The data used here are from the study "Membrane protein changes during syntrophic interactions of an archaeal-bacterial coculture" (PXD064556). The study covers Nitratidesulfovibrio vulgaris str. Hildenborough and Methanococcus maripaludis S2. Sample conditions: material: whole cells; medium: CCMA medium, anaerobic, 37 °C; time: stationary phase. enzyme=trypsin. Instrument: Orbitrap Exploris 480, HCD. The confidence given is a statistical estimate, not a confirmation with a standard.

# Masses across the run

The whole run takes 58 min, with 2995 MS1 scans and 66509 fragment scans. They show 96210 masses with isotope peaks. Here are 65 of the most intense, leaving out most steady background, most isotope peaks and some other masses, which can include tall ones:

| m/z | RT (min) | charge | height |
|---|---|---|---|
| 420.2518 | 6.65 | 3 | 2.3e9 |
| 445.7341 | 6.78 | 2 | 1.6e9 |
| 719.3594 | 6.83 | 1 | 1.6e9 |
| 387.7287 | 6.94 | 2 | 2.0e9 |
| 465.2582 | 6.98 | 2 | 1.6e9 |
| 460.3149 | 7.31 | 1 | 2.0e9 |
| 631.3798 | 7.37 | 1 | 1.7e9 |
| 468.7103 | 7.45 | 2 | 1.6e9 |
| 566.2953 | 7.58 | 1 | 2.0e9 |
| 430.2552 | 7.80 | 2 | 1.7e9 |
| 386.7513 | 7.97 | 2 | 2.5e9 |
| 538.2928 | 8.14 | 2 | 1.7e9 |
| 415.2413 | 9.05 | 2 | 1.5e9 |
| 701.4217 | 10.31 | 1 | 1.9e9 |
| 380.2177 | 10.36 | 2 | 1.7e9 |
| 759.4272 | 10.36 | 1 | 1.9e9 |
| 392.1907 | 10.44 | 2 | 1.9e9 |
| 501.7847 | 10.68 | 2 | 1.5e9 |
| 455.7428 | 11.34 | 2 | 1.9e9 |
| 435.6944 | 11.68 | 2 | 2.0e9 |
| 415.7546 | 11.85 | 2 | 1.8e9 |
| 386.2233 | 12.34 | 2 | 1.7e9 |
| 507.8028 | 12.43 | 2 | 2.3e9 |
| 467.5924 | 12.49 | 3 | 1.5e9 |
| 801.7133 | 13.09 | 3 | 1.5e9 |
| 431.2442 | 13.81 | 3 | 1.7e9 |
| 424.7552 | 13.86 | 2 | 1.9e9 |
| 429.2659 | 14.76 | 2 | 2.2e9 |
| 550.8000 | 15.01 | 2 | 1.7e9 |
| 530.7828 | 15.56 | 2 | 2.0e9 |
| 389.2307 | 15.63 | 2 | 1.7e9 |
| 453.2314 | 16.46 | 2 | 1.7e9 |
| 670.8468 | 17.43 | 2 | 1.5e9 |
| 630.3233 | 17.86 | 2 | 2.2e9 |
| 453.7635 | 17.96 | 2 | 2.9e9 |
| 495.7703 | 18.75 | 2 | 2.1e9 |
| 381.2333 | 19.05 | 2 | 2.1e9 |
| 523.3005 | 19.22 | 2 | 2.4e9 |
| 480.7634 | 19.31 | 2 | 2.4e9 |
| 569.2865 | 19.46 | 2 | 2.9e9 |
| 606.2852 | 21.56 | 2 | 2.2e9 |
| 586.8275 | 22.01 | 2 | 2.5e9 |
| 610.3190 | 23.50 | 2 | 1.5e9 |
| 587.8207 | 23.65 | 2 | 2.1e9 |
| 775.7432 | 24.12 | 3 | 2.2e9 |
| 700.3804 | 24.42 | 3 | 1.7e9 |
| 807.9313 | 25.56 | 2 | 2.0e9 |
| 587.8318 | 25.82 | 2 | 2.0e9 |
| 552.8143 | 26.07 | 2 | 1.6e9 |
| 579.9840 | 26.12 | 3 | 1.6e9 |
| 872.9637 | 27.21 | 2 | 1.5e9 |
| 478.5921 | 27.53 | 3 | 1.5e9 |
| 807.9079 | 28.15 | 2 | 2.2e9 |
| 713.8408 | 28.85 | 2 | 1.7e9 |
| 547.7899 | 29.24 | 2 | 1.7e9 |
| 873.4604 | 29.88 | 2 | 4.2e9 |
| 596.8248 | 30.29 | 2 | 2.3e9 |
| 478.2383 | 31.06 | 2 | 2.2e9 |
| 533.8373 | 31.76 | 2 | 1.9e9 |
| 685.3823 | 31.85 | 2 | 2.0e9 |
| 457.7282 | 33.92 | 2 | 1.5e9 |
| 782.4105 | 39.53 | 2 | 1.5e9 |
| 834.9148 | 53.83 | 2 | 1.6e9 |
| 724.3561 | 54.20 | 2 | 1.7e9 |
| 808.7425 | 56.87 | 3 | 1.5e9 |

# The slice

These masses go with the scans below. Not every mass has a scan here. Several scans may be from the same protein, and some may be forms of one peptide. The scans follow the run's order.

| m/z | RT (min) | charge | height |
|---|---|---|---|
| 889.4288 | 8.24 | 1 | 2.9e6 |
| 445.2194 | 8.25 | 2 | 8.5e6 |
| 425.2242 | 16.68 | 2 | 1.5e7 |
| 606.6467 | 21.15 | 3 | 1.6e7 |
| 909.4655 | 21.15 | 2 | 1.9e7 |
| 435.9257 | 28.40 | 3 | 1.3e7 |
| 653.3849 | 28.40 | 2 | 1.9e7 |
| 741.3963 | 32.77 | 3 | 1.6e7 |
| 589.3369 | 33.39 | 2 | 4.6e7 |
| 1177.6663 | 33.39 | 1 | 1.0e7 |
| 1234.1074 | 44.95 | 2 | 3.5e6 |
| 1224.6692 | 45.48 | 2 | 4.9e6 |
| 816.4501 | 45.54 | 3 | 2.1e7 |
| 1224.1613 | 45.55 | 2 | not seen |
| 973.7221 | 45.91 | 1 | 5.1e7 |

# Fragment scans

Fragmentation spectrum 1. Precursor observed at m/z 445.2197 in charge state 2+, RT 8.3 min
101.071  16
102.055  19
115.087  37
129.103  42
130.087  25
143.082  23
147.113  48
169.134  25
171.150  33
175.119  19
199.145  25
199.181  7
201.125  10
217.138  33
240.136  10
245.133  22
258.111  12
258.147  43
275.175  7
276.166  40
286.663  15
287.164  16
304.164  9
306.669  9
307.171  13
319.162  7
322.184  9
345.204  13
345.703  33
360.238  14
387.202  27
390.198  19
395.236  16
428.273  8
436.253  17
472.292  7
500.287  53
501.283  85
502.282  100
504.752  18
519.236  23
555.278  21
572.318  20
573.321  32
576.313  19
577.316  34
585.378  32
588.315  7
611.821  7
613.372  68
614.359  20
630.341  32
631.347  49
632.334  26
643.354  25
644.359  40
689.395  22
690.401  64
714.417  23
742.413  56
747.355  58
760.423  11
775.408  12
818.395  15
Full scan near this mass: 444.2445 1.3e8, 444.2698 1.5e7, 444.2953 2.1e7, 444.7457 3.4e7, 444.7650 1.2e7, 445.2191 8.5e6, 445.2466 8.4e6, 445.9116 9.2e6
Peptide: AADIEAGDK
How sure: secure, 99%
From: TPR domain protein (DVU_0318, Q72F96, Nitratidesulfovibrio vulgaris)
Annotated peaks: 747.36 y7; 147.11 y1; 129.10 y1-H2O; 115.09 a2; 632.33 y6; 130.09 y1-NH3; 143.08 b2; 519.24 y5; 102.06 imm E; 390.20 y4; 818.40 y8; 258.11 b3; 319.16 y3

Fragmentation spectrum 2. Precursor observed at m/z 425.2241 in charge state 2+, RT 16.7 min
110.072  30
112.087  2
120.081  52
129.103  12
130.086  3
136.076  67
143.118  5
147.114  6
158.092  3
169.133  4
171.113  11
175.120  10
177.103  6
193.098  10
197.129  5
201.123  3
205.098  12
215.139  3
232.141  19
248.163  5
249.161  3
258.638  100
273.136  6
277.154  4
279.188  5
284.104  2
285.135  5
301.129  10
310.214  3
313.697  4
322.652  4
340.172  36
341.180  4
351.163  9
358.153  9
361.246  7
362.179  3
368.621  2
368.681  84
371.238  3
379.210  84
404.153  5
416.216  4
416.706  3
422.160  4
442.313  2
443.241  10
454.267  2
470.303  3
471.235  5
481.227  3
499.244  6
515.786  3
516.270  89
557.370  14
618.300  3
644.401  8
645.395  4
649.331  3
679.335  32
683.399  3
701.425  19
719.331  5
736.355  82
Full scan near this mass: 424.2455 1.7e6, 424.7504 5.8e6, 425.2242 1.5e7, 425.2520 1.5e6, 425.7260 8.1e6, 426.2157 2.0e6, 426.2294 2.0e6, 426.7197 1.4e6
Peptide: LGYHFGR
How sure: secure, 99%
From: TPR domain protein (DVU_0318, Q72F96, Nitratidesulfovibrio vulgaris)
Annotated peaks: 258.64 y4^2; 516.27 y4; 379.21 y3; 368.68 y6^2; 736.36 y6; 136.08 imm Y; 120.08 imm F; 340.17 y5^2; 679.34 y5; 110.07 imm H; 232.14 y2; 205.10 FG internal; 171.11 b2; 175.12 y1; 443.24 a4; 301.13 YH internal; 358.15 GYH internal; 273.14 YH-CO internal; 177.10 FG-CO internal; 499.24 y4-NH3; 471.24 b4; 285.14 HF internal; 719.33 y6-NH3; 143.12 a2; 416.22 prec-H2O^2; 416.71 prec-NH3^2; 618.30 b5; 158.09 y1-NH3; 362.18 y3-NH3; 112.09 imm R-NH3

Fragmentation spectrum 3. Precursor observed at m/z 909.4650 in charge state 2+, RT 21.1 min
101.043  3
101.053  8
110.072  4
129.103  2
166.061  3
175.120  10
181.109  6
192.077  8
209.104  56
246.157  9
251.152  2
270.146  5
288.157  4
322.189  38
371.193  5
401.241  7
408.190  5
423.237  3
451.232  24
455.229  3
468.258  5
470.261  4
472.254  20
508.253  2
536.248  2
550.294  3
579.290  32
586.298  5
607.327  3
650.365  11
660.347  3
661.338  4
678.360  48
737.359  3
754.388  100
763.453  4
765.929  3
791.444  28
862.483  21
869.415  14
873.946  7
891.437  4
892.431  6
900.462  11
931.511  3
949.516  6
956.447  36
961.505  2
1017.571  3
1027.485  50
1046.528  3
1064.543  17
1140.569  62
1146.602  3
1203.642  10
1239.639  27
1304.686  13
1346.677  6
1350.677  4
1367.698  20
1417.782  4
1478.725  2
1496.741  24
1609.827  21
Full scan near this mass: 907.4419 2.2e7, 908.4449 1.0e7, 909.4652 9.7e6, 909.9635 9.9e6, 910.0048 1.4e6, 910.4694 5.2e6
Peptide: AHLEQVLASDPANPEAR
How sure: secure, 99%
From: TPR domain protein (DVU_0318, Q72F96, Nitratidesulfovibrio vulgaris)
Annotated peaks: 754.39 y7; 1140.57 y11; 209.10 b2; 1027.49 y10; 678.36 b6; 322.19 b3; 956.45 y9; 579.29 b5; 791.44 b7; 1239.64 y12; 451.23 b4; 1496.74 y14; 862.48 b8; 1609.83 y15; 1367.70 y13; 472.25 y4; 1064.54 b10; 869.42 y8; 650.37 a6; 900.46 prec-H2O^2; 175.12 y1; 246.16 y2; 873.95 y16^2; 949.52 b9; 1346.68 b13; 181.11 a2; 586.30 y5; 371.19 LEQ internal; 1350.68 y13-NH3; 763.45 a7; 110.07 imm H; 661.34 b6-NH3; 470.26 LEQV internal; 455.23 y4-NH3; 1046.53 b10-H2O; 931.51 b9-H2O; 423.24 a4; 660.35 b6-H2O; 737.36 y7-NH3; 508.25 HLEQ internal; 251.15 HL internal; 1478.73 y14-H2O
Looks chimeric with: STVLITGESGTGKELVAR/2 at m/z 909.51, with 288.16 b3; 401.24 b4; 1017.57 y10; 1203.64 y12; 1304.69 y13

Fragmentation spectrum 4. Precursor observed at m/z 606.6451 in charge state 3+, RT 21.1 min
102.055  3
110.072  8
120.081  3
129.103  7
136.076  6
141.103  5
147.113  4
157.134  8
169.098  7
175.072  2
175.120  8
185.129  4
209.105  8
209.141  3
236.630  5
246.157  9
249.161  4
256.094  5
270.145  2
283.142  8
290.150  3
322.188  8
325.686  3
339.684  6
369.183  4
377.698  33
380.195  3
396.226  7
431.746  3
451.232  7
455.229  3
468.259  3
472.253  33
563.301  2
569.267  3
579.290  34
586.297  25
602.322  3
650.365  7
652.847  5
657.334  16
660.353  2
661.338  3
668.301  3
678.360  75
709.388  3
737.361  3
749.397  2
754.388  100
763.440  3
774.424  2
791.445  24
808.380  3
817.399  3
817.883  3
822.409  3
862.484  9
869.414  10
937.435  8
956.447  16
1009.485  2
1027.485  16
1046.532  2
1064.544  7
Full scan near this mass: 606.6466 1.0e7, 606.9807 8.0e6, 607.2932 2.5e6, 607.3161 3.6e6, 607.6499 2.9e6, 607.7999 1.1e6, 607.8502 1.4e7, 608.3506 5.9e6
Same neutral mass as scan 3, at another charge and at about the same time. The peaks in common include that scan's y1, y2, y4, y5, y7, y8, y9 and y10.
Peptide: AHLEQVLASDPANPEAR
How sure: secure, 99%
From: TPR domain protein (DVU_0318, Q72F96, Nitratidesulfovibrio vulgaris)
Annotated peaks: 754.39 y7; 678.36 b6; 579.29 b5; 472.25 y4; 377.70 y7^2; 586.30 y5; 791.45 b7; 956.45 y9; 1027.49 y10; 657.33 y6; 869.41 y8; 862.48 b8; 246.16 y2; 283.14 PAN internal; 322.19 b3; 157.13 LA-CO internal; 209.11 b2; 110.07 imm H; 175.12 y1; 396.23 b7^2; 169.10 PA internal; 1064.54 b10; 650.37 a6; 451.23 b4; 339.68 b6^2; 141.10 PA-CO internal; 236.63 y4^2; 185.13 LA internal; 369.18 y7-NH3^2; 661.34 b6-NH3; 737.36 y7-NH3; 455.23 y4-NH3; 569.27 y5-NH3; 290.15 b5^2; 431.75 b8^2; 822.41 b16^2; 380.20 HLE internal; 102.06 imm E; 774.42 b7-NH3; 1046.53 b10-H2O; 660.35 b6-H2O

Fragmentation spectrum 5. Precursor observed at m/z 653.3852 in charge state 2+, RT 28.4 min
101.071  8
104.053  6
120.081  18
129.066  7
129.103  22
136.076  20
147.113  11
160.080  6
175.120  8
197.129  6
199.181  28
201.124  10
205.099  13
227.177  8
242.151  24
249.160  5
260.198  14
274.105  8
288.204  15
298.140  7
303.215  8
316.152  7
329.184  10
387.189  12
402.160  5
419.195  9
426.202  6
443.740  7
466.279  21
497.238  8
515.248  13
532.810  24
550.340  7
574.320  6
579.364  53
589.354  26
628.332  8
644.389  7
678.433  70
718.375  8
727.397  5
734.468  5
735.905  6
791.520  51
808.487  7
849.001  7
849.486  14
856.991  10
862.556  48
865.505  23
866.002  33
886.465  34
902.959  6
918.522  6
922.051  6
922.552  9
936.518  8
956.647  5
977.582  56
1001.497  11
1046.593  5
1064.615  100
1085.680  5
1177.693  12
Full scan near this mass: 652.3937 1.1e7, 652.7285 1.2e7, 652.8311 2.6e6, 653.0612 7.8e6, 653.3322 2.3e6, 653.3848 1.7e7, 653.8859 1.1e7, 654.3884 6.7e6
Peptide: GALSDALVLYRK
How sure: secure, 99%
From: TPR domain protein (DVU_0318, Q72F96, Nitratidesulfovibrio vulgaris)
Annotated peaks: 1064.62 y9; 678.43 y5; 977.58 y8; 579.36 y4; 791.52 y6; 862.56 y7; 589.35 y10^2; 532.81 y9^2; 242.15 b3; 129.10 y1-H2O; 466.28 y3; 136.08 imm Y; 515.25 b6; 387.19 ALSD internal; 1177.69 y10; 147.11 y1; 329.18 b4; 201.12 LS internal; 628.33 b7; 303.22 y2; 497.24 b6-H2O; 101.07 a2; 274.11 SDA internal; 316.15 LSD internal; 129.07 b2; 298.14 LSD-H2O internal; 426.20 b5-H2O; 727.40 b8
Looks chimeric with: FGVDPASIDEVR/2 at m/z 652.83, with 175.12 y1; 205.10 b2; 419.20 b4; 718.38 y6; 886.47 y8; 1001.50 y9

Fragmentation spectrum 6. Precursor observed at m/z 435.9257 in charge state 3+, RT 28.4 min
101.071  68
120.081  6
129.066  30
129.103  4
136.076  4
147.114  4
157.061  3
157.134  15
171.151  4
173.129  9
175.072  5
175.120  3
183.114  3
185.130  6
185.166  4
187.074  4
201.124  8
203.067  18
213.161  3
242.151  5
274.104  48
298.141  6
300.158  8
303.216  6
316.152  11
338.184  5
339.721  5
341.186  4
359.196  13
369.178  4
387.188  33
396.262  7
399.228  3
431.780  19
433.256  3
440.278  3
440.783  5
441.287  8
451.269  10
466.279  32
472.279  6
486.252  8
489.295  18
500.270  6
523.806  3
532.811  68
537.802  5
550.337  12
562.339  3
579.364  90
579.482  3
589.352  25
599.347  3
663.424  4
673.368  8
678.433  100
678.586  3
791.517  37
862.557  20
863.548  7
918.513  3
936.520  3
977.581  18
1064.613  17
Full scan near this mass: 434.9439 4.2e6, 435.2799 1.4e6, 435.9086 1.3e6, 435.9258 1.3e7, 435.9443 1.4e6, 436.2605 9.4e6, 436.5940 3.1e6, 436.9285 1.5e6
Same neutral mass as scan 5, at another charge and at about the same time. Recurring here: that scan's y4, y5, y6, y7, y8, y9, y9^2 and y10^2.
Peptide: GALSDALVLYRK
How sure: secure, 99%
From: TPR domain protein (DVU_0318, Q72F96, Nitratidesulfovibrio vulgaris)
Annotated peaks: 678.43 y5; 579.36 y4; 101.07 a2; 532.81 y9^2; 274.10 SDA internal; 791.52 y6; 387.19 ALSD internal; 466.28 y3; 129.07 b2; 589.35 y10^2; 862.56 y7; 431.78 y7^2; 977.58 y8; 203.07 SD internal; 489.30 y8^2; 1064.61 y9; 157.13 AL-CO internal; 316.15 LSD internal; 173.13 LS-CO internal; 201.12 LS internal; 300.16 DAL internal; 396.26 y6^2; 303.22 y2; 185.13 AL internal; 298.14 LSD-H2O internal; 339.72 y5^2; 175.07 SD-CO internal; 242.15 b3; 185.17 LV-CO internal; 129.10 y1-H2O; 136.08 imm Y; 147.11 y1; 187.07 DA internal; 399.23 DALV internal; 183.11 LS-H2O internal; 213.16 LV internal; 433.26 LYR internal; 523.81 y9-H2O^2; 562.34 y4-NH3

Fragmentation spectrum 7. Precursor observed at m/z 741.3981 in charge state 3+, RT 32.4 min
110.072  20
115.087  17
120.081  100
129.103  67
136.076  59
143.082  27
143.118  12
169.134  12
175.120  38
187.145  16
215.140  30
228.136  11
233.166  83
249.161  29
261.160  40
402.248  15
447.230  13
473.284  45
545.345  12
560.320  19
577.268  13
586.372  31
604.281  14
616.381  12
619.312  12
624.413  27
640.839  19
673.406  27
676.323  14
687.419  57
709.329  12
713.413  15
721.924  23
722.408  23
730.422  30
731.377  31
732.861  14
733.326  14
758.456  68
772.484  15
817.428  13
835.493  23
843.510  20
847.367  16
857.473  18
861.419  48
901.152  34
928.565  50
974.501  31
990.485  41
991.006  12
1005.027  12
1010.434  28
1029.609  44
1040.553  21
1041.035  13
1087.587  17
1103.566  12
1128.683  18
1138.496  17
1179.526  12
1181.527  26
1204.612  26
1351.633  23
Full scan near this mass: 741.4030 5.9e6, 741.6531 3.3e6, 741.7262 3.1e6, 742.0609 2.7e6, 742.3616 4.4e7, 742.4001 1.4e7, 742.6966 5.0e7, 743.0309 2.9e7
Peptide: AAASN(+0.98)GVHPDPYLGLATIAVQR
How sure: probable, 90%
From: TPR domain protein (DVU_0318, Q72F96, Nitratidesulfovibrio vulgaris)
Annotated peaks: 758.46 y7; 136.08 imm Y; 687.42 y6; 928.57 y9; 473.28 y4; 175.12 y1; 586.37 y5; 143.08 b2; 1181.53 b12; 1351.63 b14; 1040.55 y20^2; 110.07 imm H; 115.09 a2; 402.25 y3; 676.32 b14^2; 732.86 b15^2; 1005.03 y19^2; 709.33 b8

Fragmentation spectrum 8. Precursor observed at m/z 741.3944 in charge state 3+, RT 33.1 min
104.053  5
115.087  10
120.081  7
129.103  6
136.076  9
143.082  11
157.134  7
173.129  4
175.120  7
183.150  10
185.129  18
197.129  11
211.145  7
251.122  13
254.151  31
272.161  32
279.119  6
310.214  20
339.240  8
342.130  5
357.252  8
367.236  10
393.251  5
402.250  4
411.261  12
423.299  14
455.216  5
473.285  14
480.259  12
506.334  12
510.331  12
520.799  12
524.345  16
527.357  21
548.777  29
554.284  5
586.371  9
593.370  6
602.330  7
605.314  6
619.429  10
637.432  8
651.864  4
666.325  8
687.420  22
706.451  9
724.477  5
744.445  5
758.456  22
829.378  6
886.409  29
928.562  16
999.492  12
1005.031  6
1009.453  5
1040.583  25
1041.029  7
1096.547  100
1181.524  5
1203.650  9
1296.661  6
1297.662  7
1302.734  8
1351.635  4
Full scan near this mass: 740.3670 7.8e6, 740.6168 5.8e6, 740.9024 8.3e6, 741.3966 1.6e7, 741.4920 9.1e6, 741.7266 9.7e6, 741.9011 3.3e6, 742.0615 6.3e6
Same precursor as scan 7. The peaks in common include that scan's y1, y3, y4, y5, y6, y7, y9 and y19^2.
Peptide: AAASN(+0.98)GVHPDPYLGLATIAVQR
How sure: favoured, 80%
From: TPR domain protein (DVU_0318, Q72F96, Nitratidesulfovibrio vulgaris), if the peptide is right
Annotated peaks: 758.46 y7; 687.42 y6; 928.56 y9; 473.29 y4; 143.08 b2; 115.09 a2; 586.37 y5; 136.08 imm Y; 175.12 y1; 1005.03 y19^2; 1181.52 b12; 402.25 y3; 1351.64 b14

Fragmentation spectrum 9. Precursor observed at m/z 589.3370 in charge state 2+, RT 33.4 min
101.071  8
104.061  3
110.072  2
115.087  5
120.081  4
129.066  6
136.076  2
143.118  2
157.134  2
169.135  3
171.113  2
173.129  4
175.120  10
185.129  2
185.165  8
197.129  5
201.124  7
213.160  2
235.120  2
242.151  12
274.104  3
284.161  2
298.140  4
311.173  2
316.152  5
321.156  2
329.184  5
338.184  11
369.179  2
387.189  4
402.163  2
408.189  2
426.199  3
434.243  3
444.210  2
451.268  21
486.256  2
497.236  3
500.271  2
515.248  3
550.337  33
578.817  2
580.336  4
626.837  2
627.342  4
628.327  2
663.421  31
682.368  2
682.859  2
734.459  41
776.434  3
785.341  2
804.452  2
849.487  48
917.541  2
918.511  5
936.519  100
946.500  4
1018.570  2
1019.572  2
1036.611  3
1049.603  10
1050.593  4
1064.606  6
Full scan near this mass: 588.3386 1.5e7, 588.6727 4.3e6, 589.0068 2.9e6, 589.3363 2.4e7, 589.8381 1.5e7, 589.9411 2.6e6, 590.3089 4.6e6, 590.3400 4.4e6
Compared with scan 6, the neutral mass is about 128.10 Da lighter. The peaks in common include that scan's b2 and b3. Shifted by that mass: that scan's y2 to 175.12 (y1 here), y3 to 338.18 (y2 here), y4 to 451.27 (y3 here), y5 to 550.34 (y4 here), y6 to 663.42 (y5 here).
Peptide: GALSDALVLYR
How sure: secure, 99%
From: TPR domain protein (DVU_0318, Q72F96, Nitratidesulfovibrio vulgaris)
Annotated peaks: 936.52 y8; 849.49 y7; 734.46 y6; 550.34 y4; 663.42 y5; 451.27 y3; 242.15 b3; 338.18 y2; 1049.60 y9; 175.12 y1; 101.07 a2; 185.17 LV-CO internal; 201.12 LS internal; 129.07 b2; 329.18 b4; 918.51 y8-H2O; 316.15 LSD internal; 387.19 ALSD internal; 173.13 LS-CO internal; 298.14 LSD-H2O internal; 274.10 SDA internal; 515.25 b6; 434.24 y3-NH3; 426.20 b5-H2O; 497.24 b6-H2O; 157.13 AL-CO internal; 321.16 y2-NH3; 213.16 LV internal; 628.33 b7; 444.21 b5; 311.17 b4-H2O; 185.13 AL internal; 136.08 imm Y

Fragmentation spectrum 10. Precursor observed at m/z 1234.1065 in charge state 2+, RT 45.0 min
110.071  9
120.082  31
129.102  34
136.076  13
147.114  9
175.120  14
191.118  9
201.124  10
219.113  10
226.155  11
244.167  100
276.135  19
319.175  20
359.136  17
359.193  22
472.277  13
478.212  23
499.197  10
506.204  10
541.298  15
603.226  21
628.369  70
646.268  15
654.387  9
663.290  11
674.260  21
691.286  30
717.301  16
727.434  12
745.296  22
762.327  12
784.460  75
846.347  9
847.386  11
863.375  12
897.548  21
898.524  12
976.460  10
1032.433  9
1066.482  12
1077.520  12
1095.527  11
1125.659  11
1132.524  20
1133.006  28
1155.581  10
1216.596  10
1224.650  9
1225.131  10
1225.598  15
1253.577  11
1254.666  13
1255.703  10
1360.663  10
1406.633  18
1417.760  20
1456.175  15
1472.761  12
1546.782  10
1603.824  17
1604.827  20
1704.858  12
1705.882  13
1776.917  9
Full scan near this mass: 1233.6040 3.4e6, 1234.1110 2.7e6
Peptide: no peptide assigned

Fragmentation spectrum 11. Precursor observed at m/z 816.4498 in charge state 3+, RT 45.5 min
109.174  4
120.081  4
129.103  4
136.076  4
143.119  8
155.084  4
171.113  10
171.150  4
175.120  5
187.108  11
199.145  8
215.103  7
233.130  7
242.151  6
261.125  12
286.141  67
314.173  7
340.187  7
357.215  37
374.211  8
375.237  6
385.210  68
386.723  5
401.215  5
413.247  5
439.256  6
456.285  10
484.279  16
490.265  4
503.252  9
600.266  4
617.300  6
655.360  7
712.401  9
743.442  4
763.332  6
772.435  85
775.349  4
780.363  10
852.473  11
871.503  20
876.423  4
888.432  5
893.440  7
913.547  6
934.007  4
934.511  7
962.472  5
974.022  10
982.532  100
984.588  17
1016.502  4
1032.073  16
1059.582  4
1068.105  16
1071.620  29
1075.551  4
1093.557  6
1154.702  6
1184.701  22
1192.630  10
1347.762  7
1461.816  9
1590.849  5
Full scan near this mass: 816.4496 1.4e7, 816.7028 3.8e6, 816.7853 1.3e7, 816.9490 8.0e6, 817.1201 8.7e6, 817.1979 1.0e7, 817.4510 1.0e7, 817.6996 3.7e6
Peptide: VADVVPYLENYLSLVPGKDTVR
How sure: secure, 99%
From: TPR domain protein (DVU_0318, Q72F96, Nitratidesulfovibrio vulgaris)
Annotated peaks: 982.53 y17^2; 772.44 y7; 385.21 b4; 286.14 b3; 357.22 a4; 1071.62 y10; 1184.70 y11; 871.50 y8; 984.59 y9; 484.28 b5; 1032.07 y18^2; 261.13 PY internal; 187.11 DV-CO internal; 852.47 y15^2; 171.11 b2; 456.29 a5; 974.02 y17-NH3^2; 780.36 PYLENY internal; 503.25 PYLE internal; 1461.82 y13; 199.15 VV internal; 374.21 PYL internal; 143.12 a2; 934.51 y16^2 M+1; 233.13 PY-CO internal; 1347.76 y12; 215.10 DV internal; 314.17 DVV internal; 375.24 y3; 617.30 PYLEN internal; 175.12 y1; 1590.85 y14; 386.72 y7^2; 171.15 VV-CO internal; 934.01 y16^2; 136.08 imm Y; 490.27 y4; 155.08 PG internal

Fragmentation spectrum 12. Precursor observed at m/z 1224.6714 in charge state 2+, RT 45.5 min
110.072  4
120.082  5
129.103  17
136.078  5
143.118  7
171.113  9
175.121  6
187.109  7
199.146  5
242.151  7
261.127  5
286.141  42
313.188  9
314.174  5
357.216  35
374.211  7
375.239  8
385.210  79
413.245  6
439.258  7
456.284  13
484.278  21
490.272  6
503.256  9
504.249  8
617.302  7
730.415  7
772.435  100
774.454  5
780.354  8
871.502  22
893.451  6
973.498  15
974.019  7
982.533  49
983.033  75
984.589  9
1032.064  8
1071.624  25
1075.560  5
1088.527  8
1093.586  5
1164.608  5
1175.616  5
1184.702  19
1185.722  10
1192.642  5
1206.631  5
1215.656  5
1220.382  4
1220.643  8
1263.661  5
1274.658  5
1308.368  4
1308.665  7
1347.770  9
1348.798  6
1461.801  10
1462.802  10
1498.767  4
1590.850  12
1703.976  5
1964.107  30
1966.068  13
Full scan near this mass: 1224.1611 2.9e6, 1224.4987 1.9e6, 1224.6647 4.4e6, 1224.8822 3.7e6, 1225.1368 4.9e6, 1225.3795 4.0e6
Peptide: VADVVPYLENYLSLVPGKDTVR as its M+1 isotope
How sure: secure, 99%
From: TPR domain protein (DVU_0318, Q72F96, Nitratidesulfovibrio vulgaris)
Annotated peaks: 772.44 y7; 385.21 b4; 983.03 y17^2 M+1; 982.53 y17^2; 286.14 b3; 357.22 a4; 1071.62 y10; 871.50 y8; 484.28 b5; 1184.70 y11; 456.28 a5; 1590.85 y14; 1462.80 y13 M+1; 1461.80 y13; 1347.77 y12; 503.26 PYLE internal; 171.11 b2; 984.59 y9; 375.24 y3; 780.35 PYLENY internal; 1032.06 y18^2; 143.12 a2; 974.02 y17-NH3^2; 374.21 PYL internal; 175.12 y1; 1215.66 prec-NH3^2; 261.13 PY internal; 199.15 VV internal; 136.08 imm Y; 314.17 DVV internal

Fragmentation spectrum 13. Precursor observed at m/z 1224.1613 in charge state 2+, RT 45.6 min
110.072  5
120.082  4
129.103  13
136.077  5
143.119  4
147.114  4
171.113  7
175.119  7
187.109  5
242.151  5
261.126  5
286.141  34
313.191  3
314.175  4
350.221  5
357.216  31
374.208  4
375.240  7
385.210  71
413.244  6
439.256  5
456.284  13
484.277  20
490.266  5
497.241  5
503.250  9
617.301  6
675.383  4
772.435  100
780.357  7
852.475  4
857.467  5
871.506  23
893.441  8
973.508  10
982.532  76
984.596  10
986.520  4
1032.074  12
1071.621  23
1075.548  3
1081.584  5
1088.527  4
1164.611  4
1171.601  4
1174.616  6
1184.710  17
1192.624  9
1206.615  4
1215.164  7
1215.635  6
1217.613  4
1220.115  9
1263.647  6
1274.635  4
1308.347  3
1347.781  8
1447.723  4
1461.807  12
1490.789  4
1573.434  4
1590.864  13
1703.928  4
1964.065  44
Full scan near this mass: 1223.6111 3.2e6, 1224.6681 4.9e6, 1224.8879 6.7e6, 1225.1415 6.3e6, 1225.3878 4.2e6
Same neutral mass as scan 11, at another charge and at about the same time. Recurring here: that scan's y10, y11, y12, y13, y14, y15^2, y17^2 and y18^2.
Peptide: VADVVPYLENYLSLVPGKDTVR
How sure: probable, 90%
From: TPR domain protein (DVU_0318, Q72F96, Nitratidesulfovibrio vulgaris)
Annotated peaks: 772.44 y7; 982.53 y17^2; 385.21 b4; 1964.07 y17; 286.14 b3; 357.22 a4; 1071.62 y10; 871.51 y8; 484.28 b5; 1184.71 y11; 1590.86 y14; 456.28 a5; 1461.81 y13; 1032.07 y18^2; 973.51 y17-H2O^2; 984.60 y9; 503.25 PYLE internal; 1347.78 y12; 375.24 y3; 780.36 PYLENY internal; 1215.16 prec-H2O^2; 171.11 b2; 175.12 y1; 1263.65 b11; 1174.62 y21^2; 1215.64 prec-NH3^2; 490.27 y4; 136.08 imm Y; 261.13 PY internal; 857.47 b8; 1081.58 y19^2; 143.12 a2; 1703.93 y15; 852.48 y15^2; 986.52 b9; 314.18 DVV internal; 374.21 PYL internal; 675.38 y6

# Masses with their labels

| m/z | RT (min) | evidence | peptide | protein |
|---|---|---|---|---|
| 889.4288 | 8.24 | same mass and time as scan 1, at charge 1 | AADIEAGDK | TPR domain protein (Q72F96) |
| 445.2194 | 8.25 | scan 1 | AADIEAGDK | TPR domain protein (Q72F96) |
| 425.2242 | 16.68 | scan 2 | LGYHFGR | TPR domain protein (Q72F96) |
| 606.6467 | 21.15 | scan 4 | AHLEQVLASDPANPEAR | TPR domain protein (Q72F96) |
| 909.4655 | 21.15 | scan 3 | AHLEQVLASDPANPEAR | TPR domain protein (Q72F96) |
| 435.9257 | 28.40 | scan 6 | GALSDALVLYRK | TPR domain protein (Q72F96) |
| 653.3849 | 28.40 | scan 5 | GALSDALVLYRK | TPR domain protein (Q72F96) |
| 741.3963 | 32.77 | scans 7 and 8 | AAASN(+0.98)GVHPDPYLGLATIAVQR | TPR domain protein (Q72F96) |
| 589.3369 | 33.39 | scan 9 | GALSDALVLYR | TPR domain protein (Q72F96) |
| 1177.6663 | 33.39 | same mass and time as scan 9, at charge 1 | GALSDALVLYR | TPR domain protein (Q72F96) |
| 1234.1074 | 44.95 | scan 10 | unassigned | - |
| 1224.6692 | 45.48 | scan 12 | VADVVPYLENYLSLVPGKDTVR as its M+1 isotope | TPR domain protein (Q72F96) |
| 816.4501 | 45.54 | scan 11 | VADVVPYLENYLSLVPGKDTVR | TPR domain protein (Q72F96) |
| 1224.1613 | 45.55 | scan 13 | VADVVPYLENYLSLVPGKDTVR | TPR domain protein (Q72F96) |
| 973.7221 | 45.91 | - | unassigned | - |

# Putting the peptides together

- Scans 1, 2, 3, 4, 5, 6, 7, 9, 11, 12 and 13: 7 peptides of TPR domain protein (DVU_0318, Q72F96, Nitratidesulfovibrio vulgaris). These scans cover residues 33-75, 117-145 and 163-179 of its 187 residues. Scan 8 may belong here too.